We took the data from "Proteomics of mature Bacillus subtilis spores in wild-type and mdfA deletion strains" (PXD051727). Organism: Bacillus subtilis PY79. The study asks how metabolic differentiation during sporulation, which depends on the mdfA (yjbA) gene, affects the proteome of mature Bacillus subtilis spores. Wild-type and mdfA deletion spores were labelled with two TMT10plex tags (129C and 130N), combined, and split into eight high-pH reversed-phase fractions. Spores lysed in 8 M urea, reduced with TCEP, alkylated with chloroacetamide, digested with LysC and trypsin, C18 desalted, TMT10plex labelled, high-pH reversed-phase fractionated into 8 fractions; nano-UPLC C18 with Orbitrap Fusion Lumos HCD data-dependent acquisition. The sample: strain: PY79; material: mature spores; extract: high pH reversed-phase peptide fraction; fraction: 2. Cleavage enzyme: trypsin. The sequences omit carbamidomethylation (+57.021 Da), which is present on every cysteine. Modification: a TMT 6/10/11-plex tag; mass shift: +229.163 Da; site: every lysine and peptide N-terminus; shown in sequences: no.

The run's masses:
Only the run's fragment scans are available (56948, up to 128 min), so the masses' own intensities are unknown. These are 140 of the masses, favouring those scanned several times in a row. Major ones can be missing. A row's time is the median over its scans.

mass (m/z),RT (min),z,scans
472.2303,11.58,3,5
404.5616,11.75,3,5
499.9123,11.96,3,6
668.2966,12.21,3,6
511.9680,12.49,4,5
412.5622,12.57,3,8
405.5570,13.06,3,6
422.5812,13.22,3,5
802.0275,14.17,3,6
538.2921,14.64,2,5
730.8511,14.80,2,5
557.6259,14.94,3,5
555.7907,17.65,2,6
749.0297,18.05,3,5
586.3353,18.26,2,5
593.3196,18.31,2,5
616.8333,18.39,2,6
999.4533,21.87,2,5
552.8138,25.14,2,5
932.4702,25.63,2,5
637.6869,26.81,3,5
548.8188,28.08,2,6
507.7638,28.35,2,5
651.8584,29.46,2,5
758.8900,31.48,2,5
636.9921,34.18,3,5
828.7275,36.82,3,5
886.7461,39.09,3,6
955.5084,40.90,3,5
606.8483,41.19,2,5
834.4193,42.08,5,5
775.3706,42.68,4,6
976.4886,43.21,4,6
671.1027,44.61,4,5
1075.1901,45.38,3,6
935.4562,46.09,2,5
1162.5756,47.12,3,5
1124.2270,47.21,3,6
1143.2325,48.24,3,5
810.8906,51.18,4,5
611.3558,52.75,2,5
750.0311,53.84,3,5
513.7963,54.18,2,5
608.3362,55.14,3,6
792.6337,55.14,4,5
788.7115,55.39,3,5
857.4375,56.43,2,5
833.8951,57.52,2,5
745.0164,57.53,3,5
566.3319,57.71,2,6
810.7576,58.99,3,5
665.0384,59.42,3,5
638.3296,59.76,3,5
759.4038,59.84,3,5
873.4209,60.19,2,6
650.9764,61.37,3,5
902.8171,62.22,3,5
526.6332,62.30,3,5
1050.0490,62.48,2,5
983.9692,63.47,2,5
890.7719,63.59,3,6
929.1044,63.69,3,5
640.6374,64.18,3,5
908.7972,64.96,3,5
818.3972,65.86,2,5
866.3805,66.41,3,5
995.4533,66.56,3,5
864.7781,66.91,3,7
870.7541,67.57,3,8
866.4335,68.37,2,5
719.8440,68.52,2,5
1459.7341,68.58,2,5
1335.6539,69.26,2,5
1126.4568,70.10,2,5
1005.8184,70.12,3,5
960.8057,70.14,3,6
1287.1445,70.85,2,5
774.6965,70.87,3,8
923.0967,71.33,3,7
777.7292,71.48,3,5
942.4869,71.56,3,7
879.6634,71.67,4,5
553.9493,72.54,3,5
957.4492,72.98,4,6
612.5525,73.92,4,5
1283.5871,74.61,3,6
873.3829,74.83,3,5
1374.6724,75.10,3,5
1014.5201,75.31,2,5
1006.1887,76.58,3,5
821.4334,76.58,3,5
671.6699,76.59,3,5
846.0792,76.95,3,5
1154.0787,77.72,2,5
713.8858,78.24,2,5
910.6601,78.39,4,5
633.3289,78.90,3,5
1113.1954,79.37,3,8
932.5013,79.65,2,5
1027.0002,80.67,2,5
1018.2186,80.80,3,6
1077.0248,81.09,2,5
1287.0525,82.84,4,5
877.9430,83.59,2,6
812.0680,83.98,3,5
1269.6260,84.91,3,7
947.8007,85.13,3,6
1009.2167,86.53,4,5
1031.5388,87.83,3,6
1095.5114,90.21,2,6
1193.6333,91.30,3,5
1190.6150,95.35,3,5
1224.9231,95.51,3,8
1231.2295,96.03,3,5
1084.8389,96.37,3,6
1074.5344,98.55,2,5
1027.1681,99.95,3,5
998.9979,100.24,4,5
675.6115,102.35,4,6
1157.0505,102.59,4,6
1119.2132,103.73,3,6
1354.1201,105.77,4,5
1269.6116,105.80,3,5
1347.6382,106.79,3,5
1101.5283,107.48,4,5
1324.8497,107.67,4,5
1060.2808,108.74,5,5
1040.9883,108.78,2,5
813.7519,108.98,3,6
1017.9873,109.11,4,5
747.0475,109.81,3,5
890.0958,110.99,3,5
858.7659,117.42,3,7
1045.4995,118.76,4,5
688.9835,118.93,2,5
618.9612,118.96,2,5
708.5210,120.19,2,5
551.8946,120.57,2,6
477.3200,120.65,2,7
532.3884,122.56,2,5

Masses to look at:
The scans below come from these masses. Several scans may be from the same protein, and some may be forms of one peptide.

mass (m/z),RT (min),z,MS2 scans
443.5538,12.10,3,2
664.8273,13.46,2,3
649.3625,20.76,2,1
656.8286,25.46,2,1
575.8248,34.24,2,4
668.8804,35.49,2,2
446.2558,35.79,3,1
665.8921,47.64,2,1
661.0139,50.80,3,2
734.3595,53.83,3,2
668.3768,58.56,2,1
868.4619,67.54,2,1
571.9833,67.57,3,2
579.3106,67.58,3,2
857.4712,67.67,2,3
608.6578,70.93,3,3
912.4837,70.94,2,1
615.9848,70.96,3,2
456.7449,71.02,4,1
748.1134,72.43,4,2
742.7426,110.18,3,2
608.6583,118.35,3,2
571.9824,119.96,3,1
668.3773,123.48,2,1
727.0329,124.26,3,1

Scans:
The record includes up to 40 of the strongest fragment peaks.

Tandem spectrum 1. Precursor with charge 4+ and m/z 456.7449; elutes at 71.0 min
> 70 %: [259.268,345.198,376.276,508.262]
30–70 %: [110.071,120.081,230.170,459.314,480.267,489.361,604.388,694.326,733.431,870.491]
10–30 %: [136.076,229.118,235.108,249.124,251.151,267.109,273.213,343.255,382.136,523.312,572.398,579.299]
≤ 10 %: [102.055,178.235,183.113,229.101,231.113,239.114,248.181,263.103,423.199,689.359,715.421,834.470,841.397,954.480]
What each peak is:
ion	m/z
y1 +K	376.28
y2 +L	489.36
y3 +D	604.39
y4 +E	733.43
y5 +H	870.49
b1 +D	345.20
b2 +Y	508.26
b3 +A	579.30
b4 +D	694.33
b5 +F	841.40
b6 +L	954.48
y4-H2O	715.42
a2	480.27
int DL	229.12
int YA	235.11
int HE-CO	239.11
int LH	251.15
int DF	263.10
int HE	267.11
int HED	382.14
imm E	102.06
imm H	110.07
imm F	120.08
imm Y	136.08
tag ion	230.17
Peptide: DYADFLHEDLK
Estimated confidence: very strong

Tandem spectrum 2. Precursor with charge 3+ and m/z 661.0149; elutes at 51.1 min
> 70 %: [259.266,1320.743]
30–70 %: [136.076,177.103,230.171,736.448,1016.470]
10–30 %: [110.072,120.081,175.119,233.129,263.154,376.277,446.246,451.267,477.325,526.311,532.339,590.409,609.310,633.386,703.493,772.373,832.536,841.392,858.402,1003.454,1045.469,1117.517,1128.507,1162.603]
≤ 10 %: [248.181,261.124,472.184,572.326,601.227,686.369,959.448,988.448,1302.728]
What each peak is:
ion	m/z
y1 +R	175.12
y4 +HTL	526.31
y6 +PL	736.45
b2 +SE	446.25
b3 +Y	609.31
b4 +Y	772.37
b6 +SE	988.45
b7 +G	1045.47
b5-H2O	841.39
b8-H2O	1128.51
imm H	110.07
imm Y	136.08
tag ion	230.17
Peptide: SEYYSEGTVPLHTLR
Estimated confidence: very strong

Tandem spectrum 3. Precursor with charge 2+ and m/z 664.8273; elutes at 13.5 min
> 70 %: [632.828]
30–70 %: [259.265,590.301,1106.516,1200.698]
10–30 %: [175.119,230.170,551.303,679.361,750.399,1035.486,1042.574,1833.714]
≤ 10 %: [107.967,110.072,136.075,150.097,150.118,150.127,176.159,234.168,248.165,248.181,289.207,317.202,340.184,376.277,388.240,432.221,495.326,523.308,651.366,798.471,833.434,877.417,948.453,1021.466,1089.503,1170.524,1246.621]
What each peak is:
ion	m/z
y1 +R	175.12
y3 +QE	432.22
b1 +S	317.20
b2 +A	388.24
b3 +Y	551.30
b4 +Q	679.36
b5 +A	750.40
y7-CH4SO	877.42
y8-CH4SO	948.45
b6-CH4SO	833.43
a1	289.21
a3	523.31
a4	651.37
p-CH4SO²⁺	632.83
imm Y	136.08
tag ion	230.17
Peptide: SAYQAM[+15.9949]QER
Estimated confidence: very strong

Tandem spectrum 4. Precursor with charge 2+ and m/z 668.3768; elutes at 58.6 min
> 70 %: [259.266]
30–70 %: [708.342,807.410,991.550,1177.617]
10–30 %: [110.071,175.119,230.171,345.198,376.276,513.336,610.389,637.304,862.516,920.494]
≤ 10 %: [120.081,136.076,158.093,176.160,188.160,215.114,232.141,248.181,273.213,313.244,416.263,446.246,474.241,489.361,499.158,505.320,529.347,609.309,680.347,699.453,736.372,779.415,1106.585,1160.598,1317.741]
What each peak is:
ion	m/z
y1 +R	175.12
y2 +G	232.14
y4 +AI	416.26
y5 +I	529.35
y7 +AV	699.45
y8 +Y	862.52
b1 +D	345.20
b2 +E	474.24
b3 +Y	637.30
b4 +A	708.34
b5 +V	807.41
b6 +I	920.49
y1-NH3	158.09
y2-NH3	215.11
a2	446.25
a3	609.31
a4	680.35
a5	779.42
imm Y	136.08
tag ion	230.17
Peptide: DEYAVIAIGR
Estimated confidence: very strong

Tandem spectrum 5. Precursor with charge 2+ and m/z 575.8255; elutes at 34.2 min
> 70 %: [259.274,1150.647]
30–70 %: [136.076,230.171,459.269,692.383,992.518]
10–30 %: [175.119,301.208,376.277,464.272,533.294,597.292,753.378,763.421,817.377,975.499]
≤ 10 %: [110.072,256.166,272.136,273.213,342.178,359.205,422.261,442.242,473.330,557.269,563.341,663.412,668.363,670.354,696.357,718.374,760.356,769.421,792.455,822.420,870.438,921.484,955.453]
What each peak is:
ion	m/z
y1 +R	175.12
y4 +AVN	459.27
b1 +A	301.21
b2 +Y	464.27
b4 +LN[+0.9840]	692.38
b5 +A	763.42
y2-NH3	272.14
y4-NH3	442.24
y5-NH3	557.27
y6-NH3	670.35
a1	273.21
p	1150.65
imm Y	136.08
tag ion	230.17
Peptide: AYLN[+0.9840]AVNR
Estimated confidence: very strong

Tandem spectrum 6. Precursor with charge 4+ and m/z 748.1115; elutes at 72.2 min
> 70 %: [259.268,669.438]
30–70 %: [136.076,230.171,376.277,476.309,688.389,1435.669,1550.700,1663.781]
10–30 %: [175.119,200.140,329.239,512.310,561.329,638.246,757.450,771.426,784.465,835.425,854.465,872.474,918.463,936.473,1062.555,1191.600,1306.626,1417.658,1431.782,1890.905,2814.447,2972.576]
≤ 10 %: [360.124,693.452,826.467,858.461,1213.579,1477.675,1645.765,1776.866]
What each peak is:
ion	m/z
y1 +K	376.28
y3 +HR	669.44
y4 +D	784.47
y6 +YD	1062.56
y7 +E	1191.60
y8 +D	1306.63
y9 +E	1435.67
y10 +D	1550.70
y11 +L	1663.78
y12 +I	1776.87
y13 +N	1890.91
b1 +V	329.24
b2 +F	476.31
b4 +PD	688.39
b5 +M[+15.9949]	835.43
b6 +T	936.47
b8 +YN	1213.58
y9-H2O	1417.66
y11-H2O	1645.77
b5-CH4SO	771.43
b6-CH4SO	872.47
b6-H2O	918.46
int PDM[+15.9949]	360.12
imm Y	136.08
tag ion	230.17
Peptide: VFPDM[+15.9949]TYNILDEDEYDDHRK
Estimated confidence: very strong

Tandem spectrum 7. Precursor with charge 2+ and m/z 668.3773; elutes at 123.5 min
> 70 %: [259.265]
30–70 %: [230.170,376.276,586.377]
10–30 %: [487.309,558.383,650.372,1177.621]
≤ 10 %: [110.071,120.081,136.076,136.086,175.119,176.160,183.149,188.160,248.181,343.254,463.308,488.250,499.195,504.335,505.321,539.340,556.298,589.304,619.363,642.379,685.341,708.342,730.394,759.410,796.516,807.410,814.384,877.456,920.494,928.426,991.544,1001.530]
The same precursor as scan 4, but 65 min later. The peaks in common include scan 4's b4, b5, b6 and y1.
What each peak is:
ion	m/z
y1 +R	175.12
b4	708.34
b5 +V	807.41
b6 +I	920.49
imm Y	136.08
tag ion	230.17
Peptide: DEYAVIAIGR
Estimated confidence: strong
Apparently also in the isolation window: YYEENPTFIQPESR, 3+, precursor 668.00. Ions: y4 488.25, b2 556.30, b3 685.34, b4 814.38, b5 928.43

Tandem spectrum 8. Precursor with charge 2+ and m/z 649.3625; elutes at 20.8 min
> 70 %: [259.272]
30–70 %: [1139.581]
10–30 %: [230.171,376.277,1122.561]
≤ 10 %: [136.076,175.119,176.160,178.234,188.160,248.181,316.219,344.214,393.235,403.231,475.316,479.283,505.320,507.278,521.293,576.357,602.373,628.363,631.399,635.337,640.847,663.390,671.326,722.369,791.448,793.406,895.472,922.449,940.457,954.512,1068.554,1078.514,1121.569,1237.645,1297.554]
What each peak is:
ion	m/z
y1 +K	376.28
y2 +E	505.32
y3 +A	576.36
y4 +S	663.39
y5 +Q	791.45
y6 +Y	954.51
b1 +N	344.21
b2 +Y	507.28
b3 +Q	635.34
b4 +S	722.37
b5 +A	793.41
b6 +E	922.45
a1	316.22
a2	479.28
p-NH3²⁺	640.85
imm Y	136.08
tag ion	230.17
Peptide: NYQSAEK
Estimated confidence: very strong

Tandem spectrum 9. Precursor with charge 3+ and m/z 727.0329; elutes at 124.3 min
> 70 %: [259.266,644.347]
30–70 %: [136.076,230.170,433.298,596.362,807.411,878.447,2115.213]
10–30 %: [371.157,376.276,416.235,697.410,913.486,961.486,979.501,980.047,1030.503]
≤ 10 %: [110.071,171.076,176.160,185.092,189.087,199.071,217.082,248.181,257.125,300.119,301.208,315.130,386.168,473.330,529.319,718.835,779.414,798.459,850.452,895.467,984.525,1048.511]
What each peak is:
ion	m/z
y1 +K	376.28
y2 +G	433.30
y3 +Y	596.36
y4 +T	697.41
y5 +T	798.46
y6 +D	913.49
y7 +A	984.53
b1 +A	301.21
b2 +D	416.24
b3 +I	529.32
b4 +D	644.35
b5 +Y	807.41
b6 +A	878.45
b7 +T	979.50
y6-H2O	895.47
b7-H2O	961.49
b8-H2O	1048.51
a5	779.41
a6	850.45
int TS-H2O	171.08
int TS	189.09
int SE-H2O	199.07
int SE	217.08
imm Y	136.08
tag ion	230.17
Peptide: ADIDYATSEADTTYGK
Estimated confidence: very strong

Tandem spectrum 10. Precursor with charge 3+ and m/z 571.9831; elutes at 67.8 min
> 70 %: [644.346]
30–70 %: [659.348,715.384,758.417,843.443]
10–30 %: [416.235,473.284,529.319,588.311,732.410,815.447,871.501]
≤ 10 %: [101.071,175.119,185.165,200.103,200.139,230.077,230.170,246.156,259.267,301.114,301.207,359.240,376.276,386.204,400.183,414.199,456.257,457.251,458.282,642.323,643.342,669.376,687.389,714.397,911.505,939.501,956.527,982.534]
What each peak is:
ion	m/z
y1 +R	175.12
y2 +A	246.16
y3 +I	359.24
y4 +N	473.28
y5 +D	588.31
y6 +A	659.35
y7 +V	758.42
y8 +L	871.50
b1 +A	301.21
b2 +D	416.24
b3 +L	529.32
b4 +D	644.35
b5 +A	715.38
b6 +Q	843.44
b7 +L	956.53
y4-NH3	456.26
y6-NH3	642.32
y9-NH3	982.53
b7-NH3	939.50
a5	687.39
a6	815.45
int AQ	200.10
int DN	230.08
int ADN	301.11
int VADN	400.18
int ADNI	414.20
imm Q	101.07
tag ion	230.17
Peptide: ADLDAQLVADNIAR
Estimated confidence: very strong

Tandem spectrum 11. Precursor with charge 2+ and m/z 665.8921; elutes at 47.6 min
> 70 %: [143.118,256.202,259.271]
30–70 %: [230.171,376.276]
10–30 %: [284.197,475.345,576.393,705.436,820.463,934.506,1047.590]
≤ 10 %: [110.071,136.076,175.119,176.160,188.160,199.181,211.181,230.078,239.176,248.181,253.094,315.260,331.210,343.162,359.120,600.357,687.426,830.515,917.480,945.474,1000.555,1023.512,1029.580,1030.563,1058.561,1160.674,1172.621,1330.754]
What each peak is: none
Peptide: no confident match

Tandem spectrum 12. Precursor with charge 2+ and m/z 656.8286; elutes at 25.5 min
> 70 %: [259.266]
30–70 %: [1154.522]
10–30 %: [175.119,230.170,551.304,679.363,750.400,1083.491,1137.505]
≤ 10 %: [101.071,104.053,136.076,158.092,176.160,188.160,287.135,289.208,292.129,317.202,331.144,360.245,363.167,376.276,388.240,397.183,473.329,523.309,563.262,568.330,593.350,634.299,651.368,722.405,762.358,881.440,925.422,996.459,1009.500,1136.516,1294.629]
Relative to scan 3, the neutral mass is about 16.00 Da lighter. Shared peaks include scan 3's b1, b2, b3, b4, b5 and y1.
What each peak is:
ion	m/z
y1 +R	175.12
y4 +MQE	563.26
y5 +A	634.30
y6 +Q	762.36
y7 +Y	925.42
y8 +A	996.46
b1 +S	317.20
b2 +A	388.24
b3 +Y	551.30
b4 +Q	679.36
b5 +A	750.40
b6 +M	881.44
b7 +Q	1009.50
y1-NH3	158.09
y2-NH3	287.14
a1	289.21
a2	360.25
a3	523.31
a4	651.37
a5	722.41
int QAM	331.14
int AYQ	363.17
imm Q	101.07
imm M	104.05
imm Y	136.08
tag ion	230.17
Peptide: SAYQAMQER
Estimated confidence: very strong

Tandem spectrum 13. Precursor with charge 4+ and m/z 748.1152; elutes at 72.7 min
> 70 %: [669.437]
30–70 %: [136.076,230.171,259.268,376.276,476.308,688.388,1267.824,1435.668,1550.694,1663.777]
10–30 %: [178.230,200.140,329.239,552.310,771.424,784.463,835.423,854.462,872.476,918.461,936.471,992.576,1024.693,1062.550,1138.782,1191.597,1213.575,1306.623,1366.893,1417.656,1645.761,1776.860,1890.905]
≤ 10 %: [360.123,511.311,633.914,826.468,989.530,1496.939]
The same precursor as scan 6. The peaks in common include that scan's y6, y7, y8, y9, y10, y11, y12 and y13.
What each peak is:
ion	m/z
y1 +K	376.28
y3 +HR	669.44
y4 +D	784.46
y6 +YD	1062.55
y7 +E	1191.60
y8 +D	1306.62
y9 +E	1435.67
y10 +D	1550.69
y11 +L	1663.78
y12 +I	1776.86
y13 +N	1890.91
b1 +V	329.24
b2 +F	476.31
b4 +PD	688.39
b5 +M[+15.9949]	835.42
b6 +T	936.47
b8 +YN	1213.58
y9-H2O	1417.66
y11-H2O	1645.76
b5-CH4SO	771.42
b6-CH4SO	872.48
b6-H2O	918.46
int PDM[+15.9949]	360.12
imm Y	136.08
tag ion	230.17
Peptide: VFPDM[+15.9949]TYNILDEDEYDDHRK
Estimated confidence: very strong

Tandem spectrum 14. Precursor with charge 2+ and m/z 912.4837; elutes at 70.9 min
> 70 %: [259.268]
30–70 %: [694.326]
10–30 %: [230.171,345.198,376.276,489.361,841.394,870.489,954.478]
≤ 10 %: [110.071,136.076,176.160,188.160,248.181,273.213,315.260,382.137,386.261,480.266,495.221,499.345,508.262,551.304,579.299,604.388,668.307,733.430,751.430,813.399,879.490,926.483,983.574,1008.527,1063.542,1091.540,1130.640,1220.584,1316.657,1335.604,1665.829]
Same neutral mass as scan 1, at another charge and at about the same time. The peaks in common include that scan's b4, b5, b6, y1, y2, y3, y4 and y5.
What each peak is:
ion	m/z
y1 +K	376.28
y2 +L	489.36
y3 +D	604.39
y4 +E	733.43
y5 +H	870.49
y6 +L	983.57
y7 +F	1130.64
b1 +D	345.20
b2 +Y	508.26
b3 +A	579.30
b4 +D	694.33
b5 +F	841.39
b6 +L	954.48
b7 +H	1091.54
b8 +E	1220.58
b9 +D	1335.60
b9²⁺	668.31
a2	480.27
a3	551.30
a5	813.40
a6	926.48
a7	1063.54
int HED	382.14
int LHED	495.22
imm H	110.07
imm Y	136.08
tag ion	230.17
Peptide: DYADFLHEDLK
Estimated confidence: very strong

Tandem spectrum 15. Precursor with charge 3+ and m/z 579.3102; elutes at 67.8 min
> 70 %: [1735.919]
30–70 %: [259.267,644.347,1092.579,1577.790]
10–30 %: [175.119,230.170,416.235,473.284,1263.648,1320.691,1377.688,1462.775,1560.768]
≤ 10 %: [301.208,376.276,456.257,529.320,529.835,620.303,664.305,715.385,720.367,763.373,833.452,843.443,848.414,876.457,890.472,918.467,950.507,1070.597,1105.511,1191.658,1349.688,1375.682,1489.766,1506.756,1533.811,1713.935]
What each peak is: none
Peptide: no reliable match

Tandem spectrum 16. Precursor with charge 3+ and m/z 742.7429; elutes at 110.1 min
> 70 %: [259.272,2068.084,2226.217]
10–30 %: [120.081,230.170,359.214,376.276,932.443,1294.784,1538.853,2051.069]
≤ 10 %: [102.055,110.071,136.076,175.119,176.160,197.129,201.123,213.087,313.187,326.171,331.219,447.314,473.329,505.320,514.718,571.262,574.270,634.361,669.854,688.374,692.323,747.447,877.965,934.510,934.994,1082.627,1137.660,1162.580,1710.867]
What each peak is: none
Peptide: unknown

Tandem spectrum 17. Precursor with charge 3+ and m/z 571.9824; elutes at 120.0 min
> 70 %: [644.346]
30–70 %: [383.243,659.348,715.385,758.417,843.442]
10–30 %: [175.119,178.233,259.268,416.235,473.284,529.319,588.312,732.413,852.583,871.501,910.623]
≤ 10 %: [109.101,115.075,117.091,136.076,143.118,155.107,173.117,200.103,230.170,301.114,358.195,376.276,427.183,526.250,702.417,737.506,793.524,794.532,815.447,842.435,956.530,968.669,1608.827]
The same precursor as scan 10, but 52 min later. The peaks in common include scan 10's b6, b7, y1, y4, y5, y6, y7 and y8.
What each peak is:
ion	m/z
y1 +R	175.12
y4 +NIA	473.28
y5 +D	588.31
y6 +A	659.35
y7 +V	758.42
y8 +L	871.50
b2 +AD	416.24
b3 +L	529.32
b4 +D	644.35
b5 +A	715.39
b6 +Q	843.44
b7 +L	956.53
a6	815.45
int AQ	200.10
int ADN	301.11
tag ion	230.17
Peptide: ADLDAQLVADNIAR
Estimated confidence: very strong

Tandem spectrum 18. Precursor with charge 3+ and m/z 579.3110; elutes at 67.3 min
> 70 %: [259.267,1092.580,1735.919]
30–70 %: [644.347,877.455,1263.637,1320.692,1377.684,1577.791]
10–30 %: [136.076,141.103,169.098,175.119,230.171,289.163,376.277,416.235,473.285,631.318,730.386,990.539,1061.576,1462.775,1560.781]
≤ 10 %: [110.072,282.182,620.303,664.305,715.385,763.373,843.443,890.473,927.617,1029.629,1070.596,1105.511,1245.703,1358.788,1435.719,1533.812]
Compared with scan 10, the neutral mass is about 21.98 Da heavier. Shared peaks include scan 10's b2, b4, b5, b6, y1 and y4.
What each peak is:
ion	m/z
y1 +R	175.12
y4 +NIA	473.29
y10	1092.58
y12 +LD	1320.69
y13 +D	1435.72
b2 +AD	416.24
b4 +LD	644.35
b5 +A	715.39
b6 +Q	843.44
b10	1263.64
b11 +N	1377.68
y6-NH3	664.31
y7-NH3	763.37
p	1735.92
tag ion	230.17
Peptide: ADLDAQLVADNIAR + a sodium ion in place of a proton (+21.982 Da) (site open)
Estimated confidence: strong

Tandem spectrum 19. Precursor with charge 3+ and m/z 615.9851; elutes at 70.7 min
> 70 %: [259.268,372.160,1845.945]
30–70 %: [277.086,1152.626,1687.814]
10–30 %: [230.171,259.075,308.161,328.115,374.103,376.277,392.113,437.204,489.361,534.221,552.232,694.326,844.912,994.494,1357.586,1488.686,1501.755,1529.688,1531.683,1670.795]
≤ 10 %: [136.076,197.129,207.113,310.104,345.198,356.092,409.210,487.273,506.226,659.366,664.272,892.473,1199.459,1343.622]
Compared with scan 14, this peptide measures about 21.98 Da heavier. The peaks in common include scan 14's b1, b4, y1 and y2. Shifted by that mass: scan 14's b9 to 1357.59, y5 to 892.47, y7 to 1152.63.
What each peak is:
ion	m/z
y1 +K	376.28
y2 +L	489.36
y5 +HE[+21.9819]D	892.47
y7 +FL	1152.63
y10 +YAD	1501.76
b1 +D	345.20
b4 +YAD	694.33
b9	1357.59
p	1845.95
imm Y	136.08
tag ion	230.17
Peptide: DYADFLHEDLK, carrying a sodium ion in place of a proton (+21.982 Da) at an undetermined site
Estimated confidence: strong

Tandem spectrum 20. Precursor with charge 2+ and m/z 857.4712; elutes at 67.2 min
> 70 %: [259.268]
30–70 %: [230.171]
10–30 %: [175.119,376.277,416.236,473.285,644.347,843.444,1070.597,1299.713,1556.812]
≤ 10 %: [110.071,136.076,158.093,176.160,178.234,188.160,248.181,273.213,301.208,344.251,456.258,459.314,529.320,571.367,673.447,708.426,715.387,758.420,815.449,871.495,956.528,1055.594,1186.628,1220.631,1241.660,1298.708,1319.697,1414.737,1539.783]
The same neutral mass as scan 10, at another charge. The peaks in common include scan 10's b4, b5, b6, b7, y1, y4, y7 and y8.
What each peak is:
ion	m/z
y1 +R	175.12
y4 +NIA	473.29
y7 +VAD	758.42
y8 +L	871.50
y10 +AQ	1070.60
y12 +LD	1298.71
b1 +A	301.21
b2 +D	416.24
b3 +L	529.32
b4 +D	644.35
b5 +A	715.39
b6 +Q	843.44
b7 +L	956.53
b8 +V	1055.59
b10 +AD	1241.66
y1-NH3	158.09
y4-NH3	456.26
a1	273.21
a6	815.45
tag ion	230.17
Peptide: ADLDAQLVADNIAR
Estimated confidence: very strong

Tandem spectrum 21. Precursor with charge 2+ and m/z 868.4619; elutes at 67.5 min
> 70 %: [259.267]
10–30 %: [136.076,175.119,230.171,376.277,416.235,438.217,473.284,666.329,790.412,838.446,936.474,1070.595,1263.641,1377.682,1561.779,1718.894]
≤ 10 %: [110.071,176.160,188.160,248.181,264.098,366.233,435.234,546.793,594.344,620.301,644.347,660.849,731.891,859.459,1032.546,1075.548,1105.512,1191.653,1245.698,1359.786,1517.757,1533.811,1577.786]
What each peak is:
ion	m/z
y1 +R	175.12
y4 +NIA	473.28
y10	1070.60
b2 +AD[+21.9819]	438.22
b4 +LD	666.33
b10	1263.64
b11 +N	1377.68
p-H2O²⁺	859.46
tag ion	230.17
Peptide: ADLDAQLVADNIAR, carrying a sodium ion in place of a proton (+21.982 Da) at an undetermined site
Estimated confidence: weak

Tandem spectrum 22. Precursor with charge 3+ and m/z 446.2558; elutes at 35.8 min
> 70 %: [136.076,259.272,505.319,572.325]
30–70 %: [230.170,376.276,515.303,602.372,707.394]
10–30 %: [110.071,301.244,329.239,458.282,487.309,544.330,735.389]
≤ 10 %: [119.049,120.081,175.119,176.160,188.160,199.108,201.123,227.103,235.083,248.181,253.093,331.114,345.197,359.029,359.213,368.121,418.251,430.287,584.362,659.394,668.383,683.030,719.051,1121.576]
What each peak is:
ion	m/z
y1 +K	376.28
y2 +E	505.32
y3 +P	602.37
b1 +V	329.24
b2 +E	458.28
b3 +G	515.30
b4 +G	572.33
b5 +Y	735.39
y3-H2O	584.36
a1	301.24
a2	430.29
a3	487.31
a4	544.33
a5	707.39
int PE-CO	199.11
int PE	227.10
imm Y	136.08
tag ion	230.17
Peptide: VEGGYPEK
Estimated confidence: very strong

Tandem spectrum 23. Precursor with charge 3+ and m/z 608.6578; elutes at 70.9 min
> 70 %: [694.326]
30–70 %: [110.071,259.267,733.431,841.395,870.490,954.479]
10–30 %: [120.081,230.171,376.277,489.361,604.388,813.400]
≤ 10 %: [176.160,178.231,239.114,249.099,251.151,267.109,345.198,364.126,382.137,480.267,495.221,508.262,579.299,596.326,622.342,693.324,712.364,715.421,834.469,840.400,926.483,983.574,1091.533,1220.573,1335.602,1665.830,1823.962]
The same neutral mass as scan 1, in a different charge state and at about the same time. The peaks in common include that scan's b4, b5, b6, y1, y2, y3, y4 and y5.
What each peak is:
ion	m/z
y1 +K	376.28
y2 +L	489.36
y3 +D	604.39
y4 +E	733.43
y5 +H	870.49
y6 +L	983.57
b1 +D	345.20
b2 +Y	508.26
b3 +A	579.30
b4 +D	694.33
b5 +F	841.40
b6 +L	954.48
b7 +H	1091.53
b8 +E	1220.57
b9 +D	1335.60
y4-H2O	715.42
a2	480.27
a5	813.40
a6	926.48
p	1823.96
int HE-CO	239.11
int HE-H2O	249.10
int LH	251.15
int HE	267.11
int HED-H2O	364.13
int HED	382.14
int LHED	495.22
imm H	110.07
imm F	120.08
tag ion	230.17
Peptide: DYADFLHEDLK
Estimated confidence: very strong

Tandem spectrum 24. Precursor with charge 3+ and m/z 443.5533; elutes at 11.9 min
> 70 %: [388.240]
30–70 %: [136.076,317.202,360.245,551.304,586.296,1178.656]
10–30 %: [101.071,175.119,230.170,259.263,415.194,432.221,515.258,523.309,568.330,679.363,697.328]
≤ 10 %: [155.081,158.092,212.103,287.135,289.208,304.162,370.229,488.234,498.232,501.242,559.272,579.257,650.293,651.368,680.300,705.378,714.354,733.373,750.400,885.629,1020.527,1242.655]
The same neutral mass as scan 3, at another charge, but 2 min earlier. The peaks in common include scan 3's b1, b2, b3, b4, b5, y1 and y3.
What each peak is:
ion	m/z
y1 +R	175.12
y2 +E	304.16
y3 +Q	432.22
y4 +M[+15.9949]	579.26
y5 +A	650.29
b1 +S	317.20
b2 +A	388.24
b3 +Y	551.30
b4 +Q	679.36
b5 +A	750.40
y1-NH3	158.09
y2-NH3	287.14
y3-NH3	415.19
y4-CH4SO	515.26
y5-CH4SO	586.30
y6-CH4SO	714.35
b2-H2O	370.23
b5-NH3	733.37
a1	289.21
a2	360.25
a3	523.31
a4	651.37
imm Q	101.07
imm Y	136.08
tag ion	230.17
Peptide: SAYQAM[+15.9949]QER
Estimated confidence: very strong

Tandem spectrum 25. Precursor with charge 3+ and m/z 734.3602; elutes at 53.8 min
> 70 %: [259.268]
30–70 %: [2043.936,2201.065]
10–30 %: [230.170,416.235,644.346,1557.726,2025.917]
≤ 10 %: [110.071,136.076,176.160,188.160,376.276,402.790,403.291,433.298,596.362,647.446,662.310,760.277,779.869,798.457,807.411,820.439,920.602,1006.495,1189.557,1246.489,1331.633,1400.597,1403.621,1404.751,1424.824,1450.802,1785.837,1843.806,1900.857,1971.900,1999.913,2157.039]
Relative to scan 9, the neutral mass is about 21.98 Da heavier. Recurring here: scan 9's b2, b4, b5, y1, y2, y3 and y5.
What each peak is:
ion	m/z
y1 +K	376.28
y2 +G	433.30
y3 +Y	596.36
y5 +TT	798.46
y10²⁺	662.31
y12 +YA	1557.73
y14 +ID	1785.84
y15 +D	1900.86
b2 +AD	416.24
b4 +ID	644.35
b5 +Y	807.41
b11	1403.62
p	2201.07
imm Y	136.08
tag ion	230.17
Peptide: ADIDYATSEADTTYGK with a sodium ion in place of a proton (+21.982 Da); the site is not settled
Estimated confidence: strong

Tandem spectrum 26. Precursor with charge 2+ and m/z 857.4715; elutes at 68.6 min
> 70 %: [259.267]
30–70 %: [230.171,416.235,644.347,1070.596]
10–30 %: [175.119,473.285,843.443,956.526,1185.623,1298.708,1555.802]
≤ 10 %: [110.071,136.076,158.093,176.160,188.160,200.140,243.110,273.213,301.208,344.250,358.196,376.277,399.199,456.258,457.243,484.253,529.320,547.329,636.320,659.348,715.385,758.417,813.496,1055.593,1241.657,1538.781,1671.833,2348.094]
Same precursor as scan 20. The peaks in common include scan 20's b7, b8, b10, y1, y4, y7, y10 and y12.
What each peak is:
ion	m/z
y1 +R	175.12
y4 +NIA	473.29
y6 +AD	659.35
y7 +V	758.42
y10 +AQL	1070.60
y11 +D	1185.62
y12 +L	1298.71
b1 +A	301.21
b2 +D	416.24
b3 +L	529.32
b4 +D	644.35
b5 +A	715.39
b6 +Q	843.44
b7 +L	956.53
b8 +V	1055.59
b10 +AD	1241.66
y1-NH3	158.09
y4-NH3	456.26
a1	273.21
tag ion	230.17
Peptide: ADLDAQLVADNIAR
Estimated confidence: very strong

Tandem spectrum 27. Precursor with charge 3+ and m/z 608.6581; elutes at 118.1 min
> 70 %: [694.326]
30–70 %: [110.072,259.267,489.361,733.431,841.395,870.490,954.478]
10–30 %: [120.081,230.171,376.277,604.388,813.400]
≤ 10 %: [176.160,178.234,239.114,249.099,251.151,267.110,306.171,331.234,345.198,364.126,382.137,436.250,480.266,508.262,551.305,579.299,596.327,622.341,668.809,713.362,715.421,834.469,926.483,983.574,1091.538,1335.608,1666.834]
Same neutral mass as scan 14, at another charge, but 47 min later. Shared peaks include that scan's b7, b9, y1, y2, y3, y4, y5 and y6.
What each peak is:
ion	m/z
y1 +K	376.28
y2 +L	489.36
y3 +D	604.39
y4 +E	733.43
y5 +H	870.49
y6 +L	983.57
b1 +D	345.20
b2 +Y	508.26
b3 +A	579.30
b4 +D	694.33
b5 +F	841.40
b6 +L	954.48
b7 +H	1091.54
b9 +ED	1335.61
y4-H2O	715.42
a2	480.27
a3	551.31
a5	813.40
a6	926.48
int HE-CO	239.11
int HE-H2O	249.10
int LH	251.15
int HE	267.11
int HED-H2O	364.13
int HED	382.14
imm H	110.07
imm F	120.08
tag ion	230.17
Peptide: DYADFLHEDLK
Estimated confidence: very strong

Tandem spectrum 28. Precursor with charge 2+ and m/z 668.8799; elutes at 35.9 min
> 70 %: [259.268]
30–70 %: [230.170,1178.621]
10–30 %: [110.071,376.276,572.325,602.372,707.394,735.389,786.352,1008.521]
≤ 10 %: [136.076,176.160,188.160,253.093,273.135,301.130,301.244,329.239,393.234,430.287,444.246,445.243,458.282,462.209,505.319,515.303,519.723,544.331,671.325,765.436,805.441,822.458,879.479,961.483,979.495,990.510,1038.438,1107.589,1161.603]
Same neutral mass as scan 22, in a different charge state and at about the same time. The peaks in common include scan 22's b1, b2, b3, b4, b5, y1, y2 and y3.
What each peak is:
ion	m/z
y1 +K	376.28
y2 +E	505.32
y3 +P	602.37
y4 +Y	765.44
y5 +G	822.46
y6 +G	879.48
y7 +E	1008.52
b1 +V	329.24
b2 +E	458.28
b3 +G	515.30
b4 +G	572.33
b5 +Y	735.39
b7 +PE	961.48
y7-H2O	990.51
a1	301.24
a2	430.29
a4	544.33
a5	707.39
imm Y	136.08
tag ion	230.17
Peptide: VEGGYPEK
Estimated confidence: very strong
Apparently also in the isolation window: YYDDHDYHYEK, 3+, precursor 669.32. Ions: b3 671.33, b4 786.35, y4 805.44, b6 1038.44

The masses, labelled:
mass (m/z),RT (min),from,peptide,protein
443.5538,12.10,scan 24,SAYQAM[+15.9949]QER,atpG
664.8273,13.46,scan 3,SAYQAM[+15.9949]QER,atpG
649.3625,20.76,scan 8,NYQSAEK,ylbL
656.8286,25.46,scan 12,SAYQAMQER,atpG
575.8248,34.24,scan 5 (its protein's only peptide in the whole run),AYLN[+0.9840]AVNR,leuA (rests on one peptide)
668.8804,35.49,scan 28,VEGGYPEK,ylbL
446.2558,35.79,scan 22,VEGGYPEK,ylbL
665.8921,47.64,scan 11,unknown,-
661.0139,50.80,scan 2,SEYYSEGTVPLHTLR,rpsC
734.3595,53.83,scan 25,ADIDYATSEADTTYGK with a sodium ion in place of a proton (+21.982 Da); the site is not settled,rpsC
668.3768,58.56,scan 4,DEYAVIAIGR,atpG
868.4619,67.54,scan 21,"ADLDAQLVADNIAR, carrying a sodium ion in place of a proton (+21.982 Da) at an undetermined site (only a guess)","rpsC, if the peptide is right"
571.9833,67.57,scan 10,ADLDAQLVADNIAR,rpsC
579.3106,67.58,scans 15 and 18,ADLDAQLVADNIAR + a sodium ion in place of a proton (+21.982 Da) (site open),rpsC
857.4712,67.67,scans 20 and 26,ADLDAQLVADNIAR,rpsC
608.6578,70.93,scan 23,DYADFLHEDLK,rpsC
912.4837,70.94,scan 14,DYADFLHEDLK,rpsC
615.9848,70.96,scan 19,"DYADFLHEDLK and a sodium ion in place of a proton (+21.982 Da), position not fixed by the fragments",rpsC
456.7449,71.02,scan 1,DYADFLHEDLK,rpsC
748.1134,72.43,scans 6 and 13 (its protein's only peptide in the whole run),VFPDM[+15.9949]TYNILDEDEYDDHRK,ygaC (rests on one peptide)
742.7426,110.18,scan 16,unknown,-
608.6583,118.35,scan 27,DYADFLHEDLK,rpsC
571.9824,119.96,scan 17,ADLDAQLVADNIAR,rpsC
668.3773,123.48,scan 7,DEYAVIAIGR,atpG
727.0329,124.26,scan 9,ADIDYATSEADTTYGK,rpsC

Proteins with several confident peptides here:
- Scans 1, 2, 9, 10, 14, 17, 18, 19, 20, 23, 25, 26 and 27: 4 peptides of Small ribosomal subunit protein uS3 (rpsC, P21465). These scans cover residues 27-37, 108-121 and 164-194 of its 218 residues. Scan 21 may belong here too.
- Scans 3, 4, 7, 12 and 24: 2 peptides of ATP synthase gamma chain (atpG, P37810). These scans cover residues 98-106 and 111-120 of its 287 residues.
- Scans 8, 22 and 28: 2 peptides of Uncharacterized protein YlbL (ylbL, O34470). These scans cover residues 44-51 and 158-164 of its 341 residues.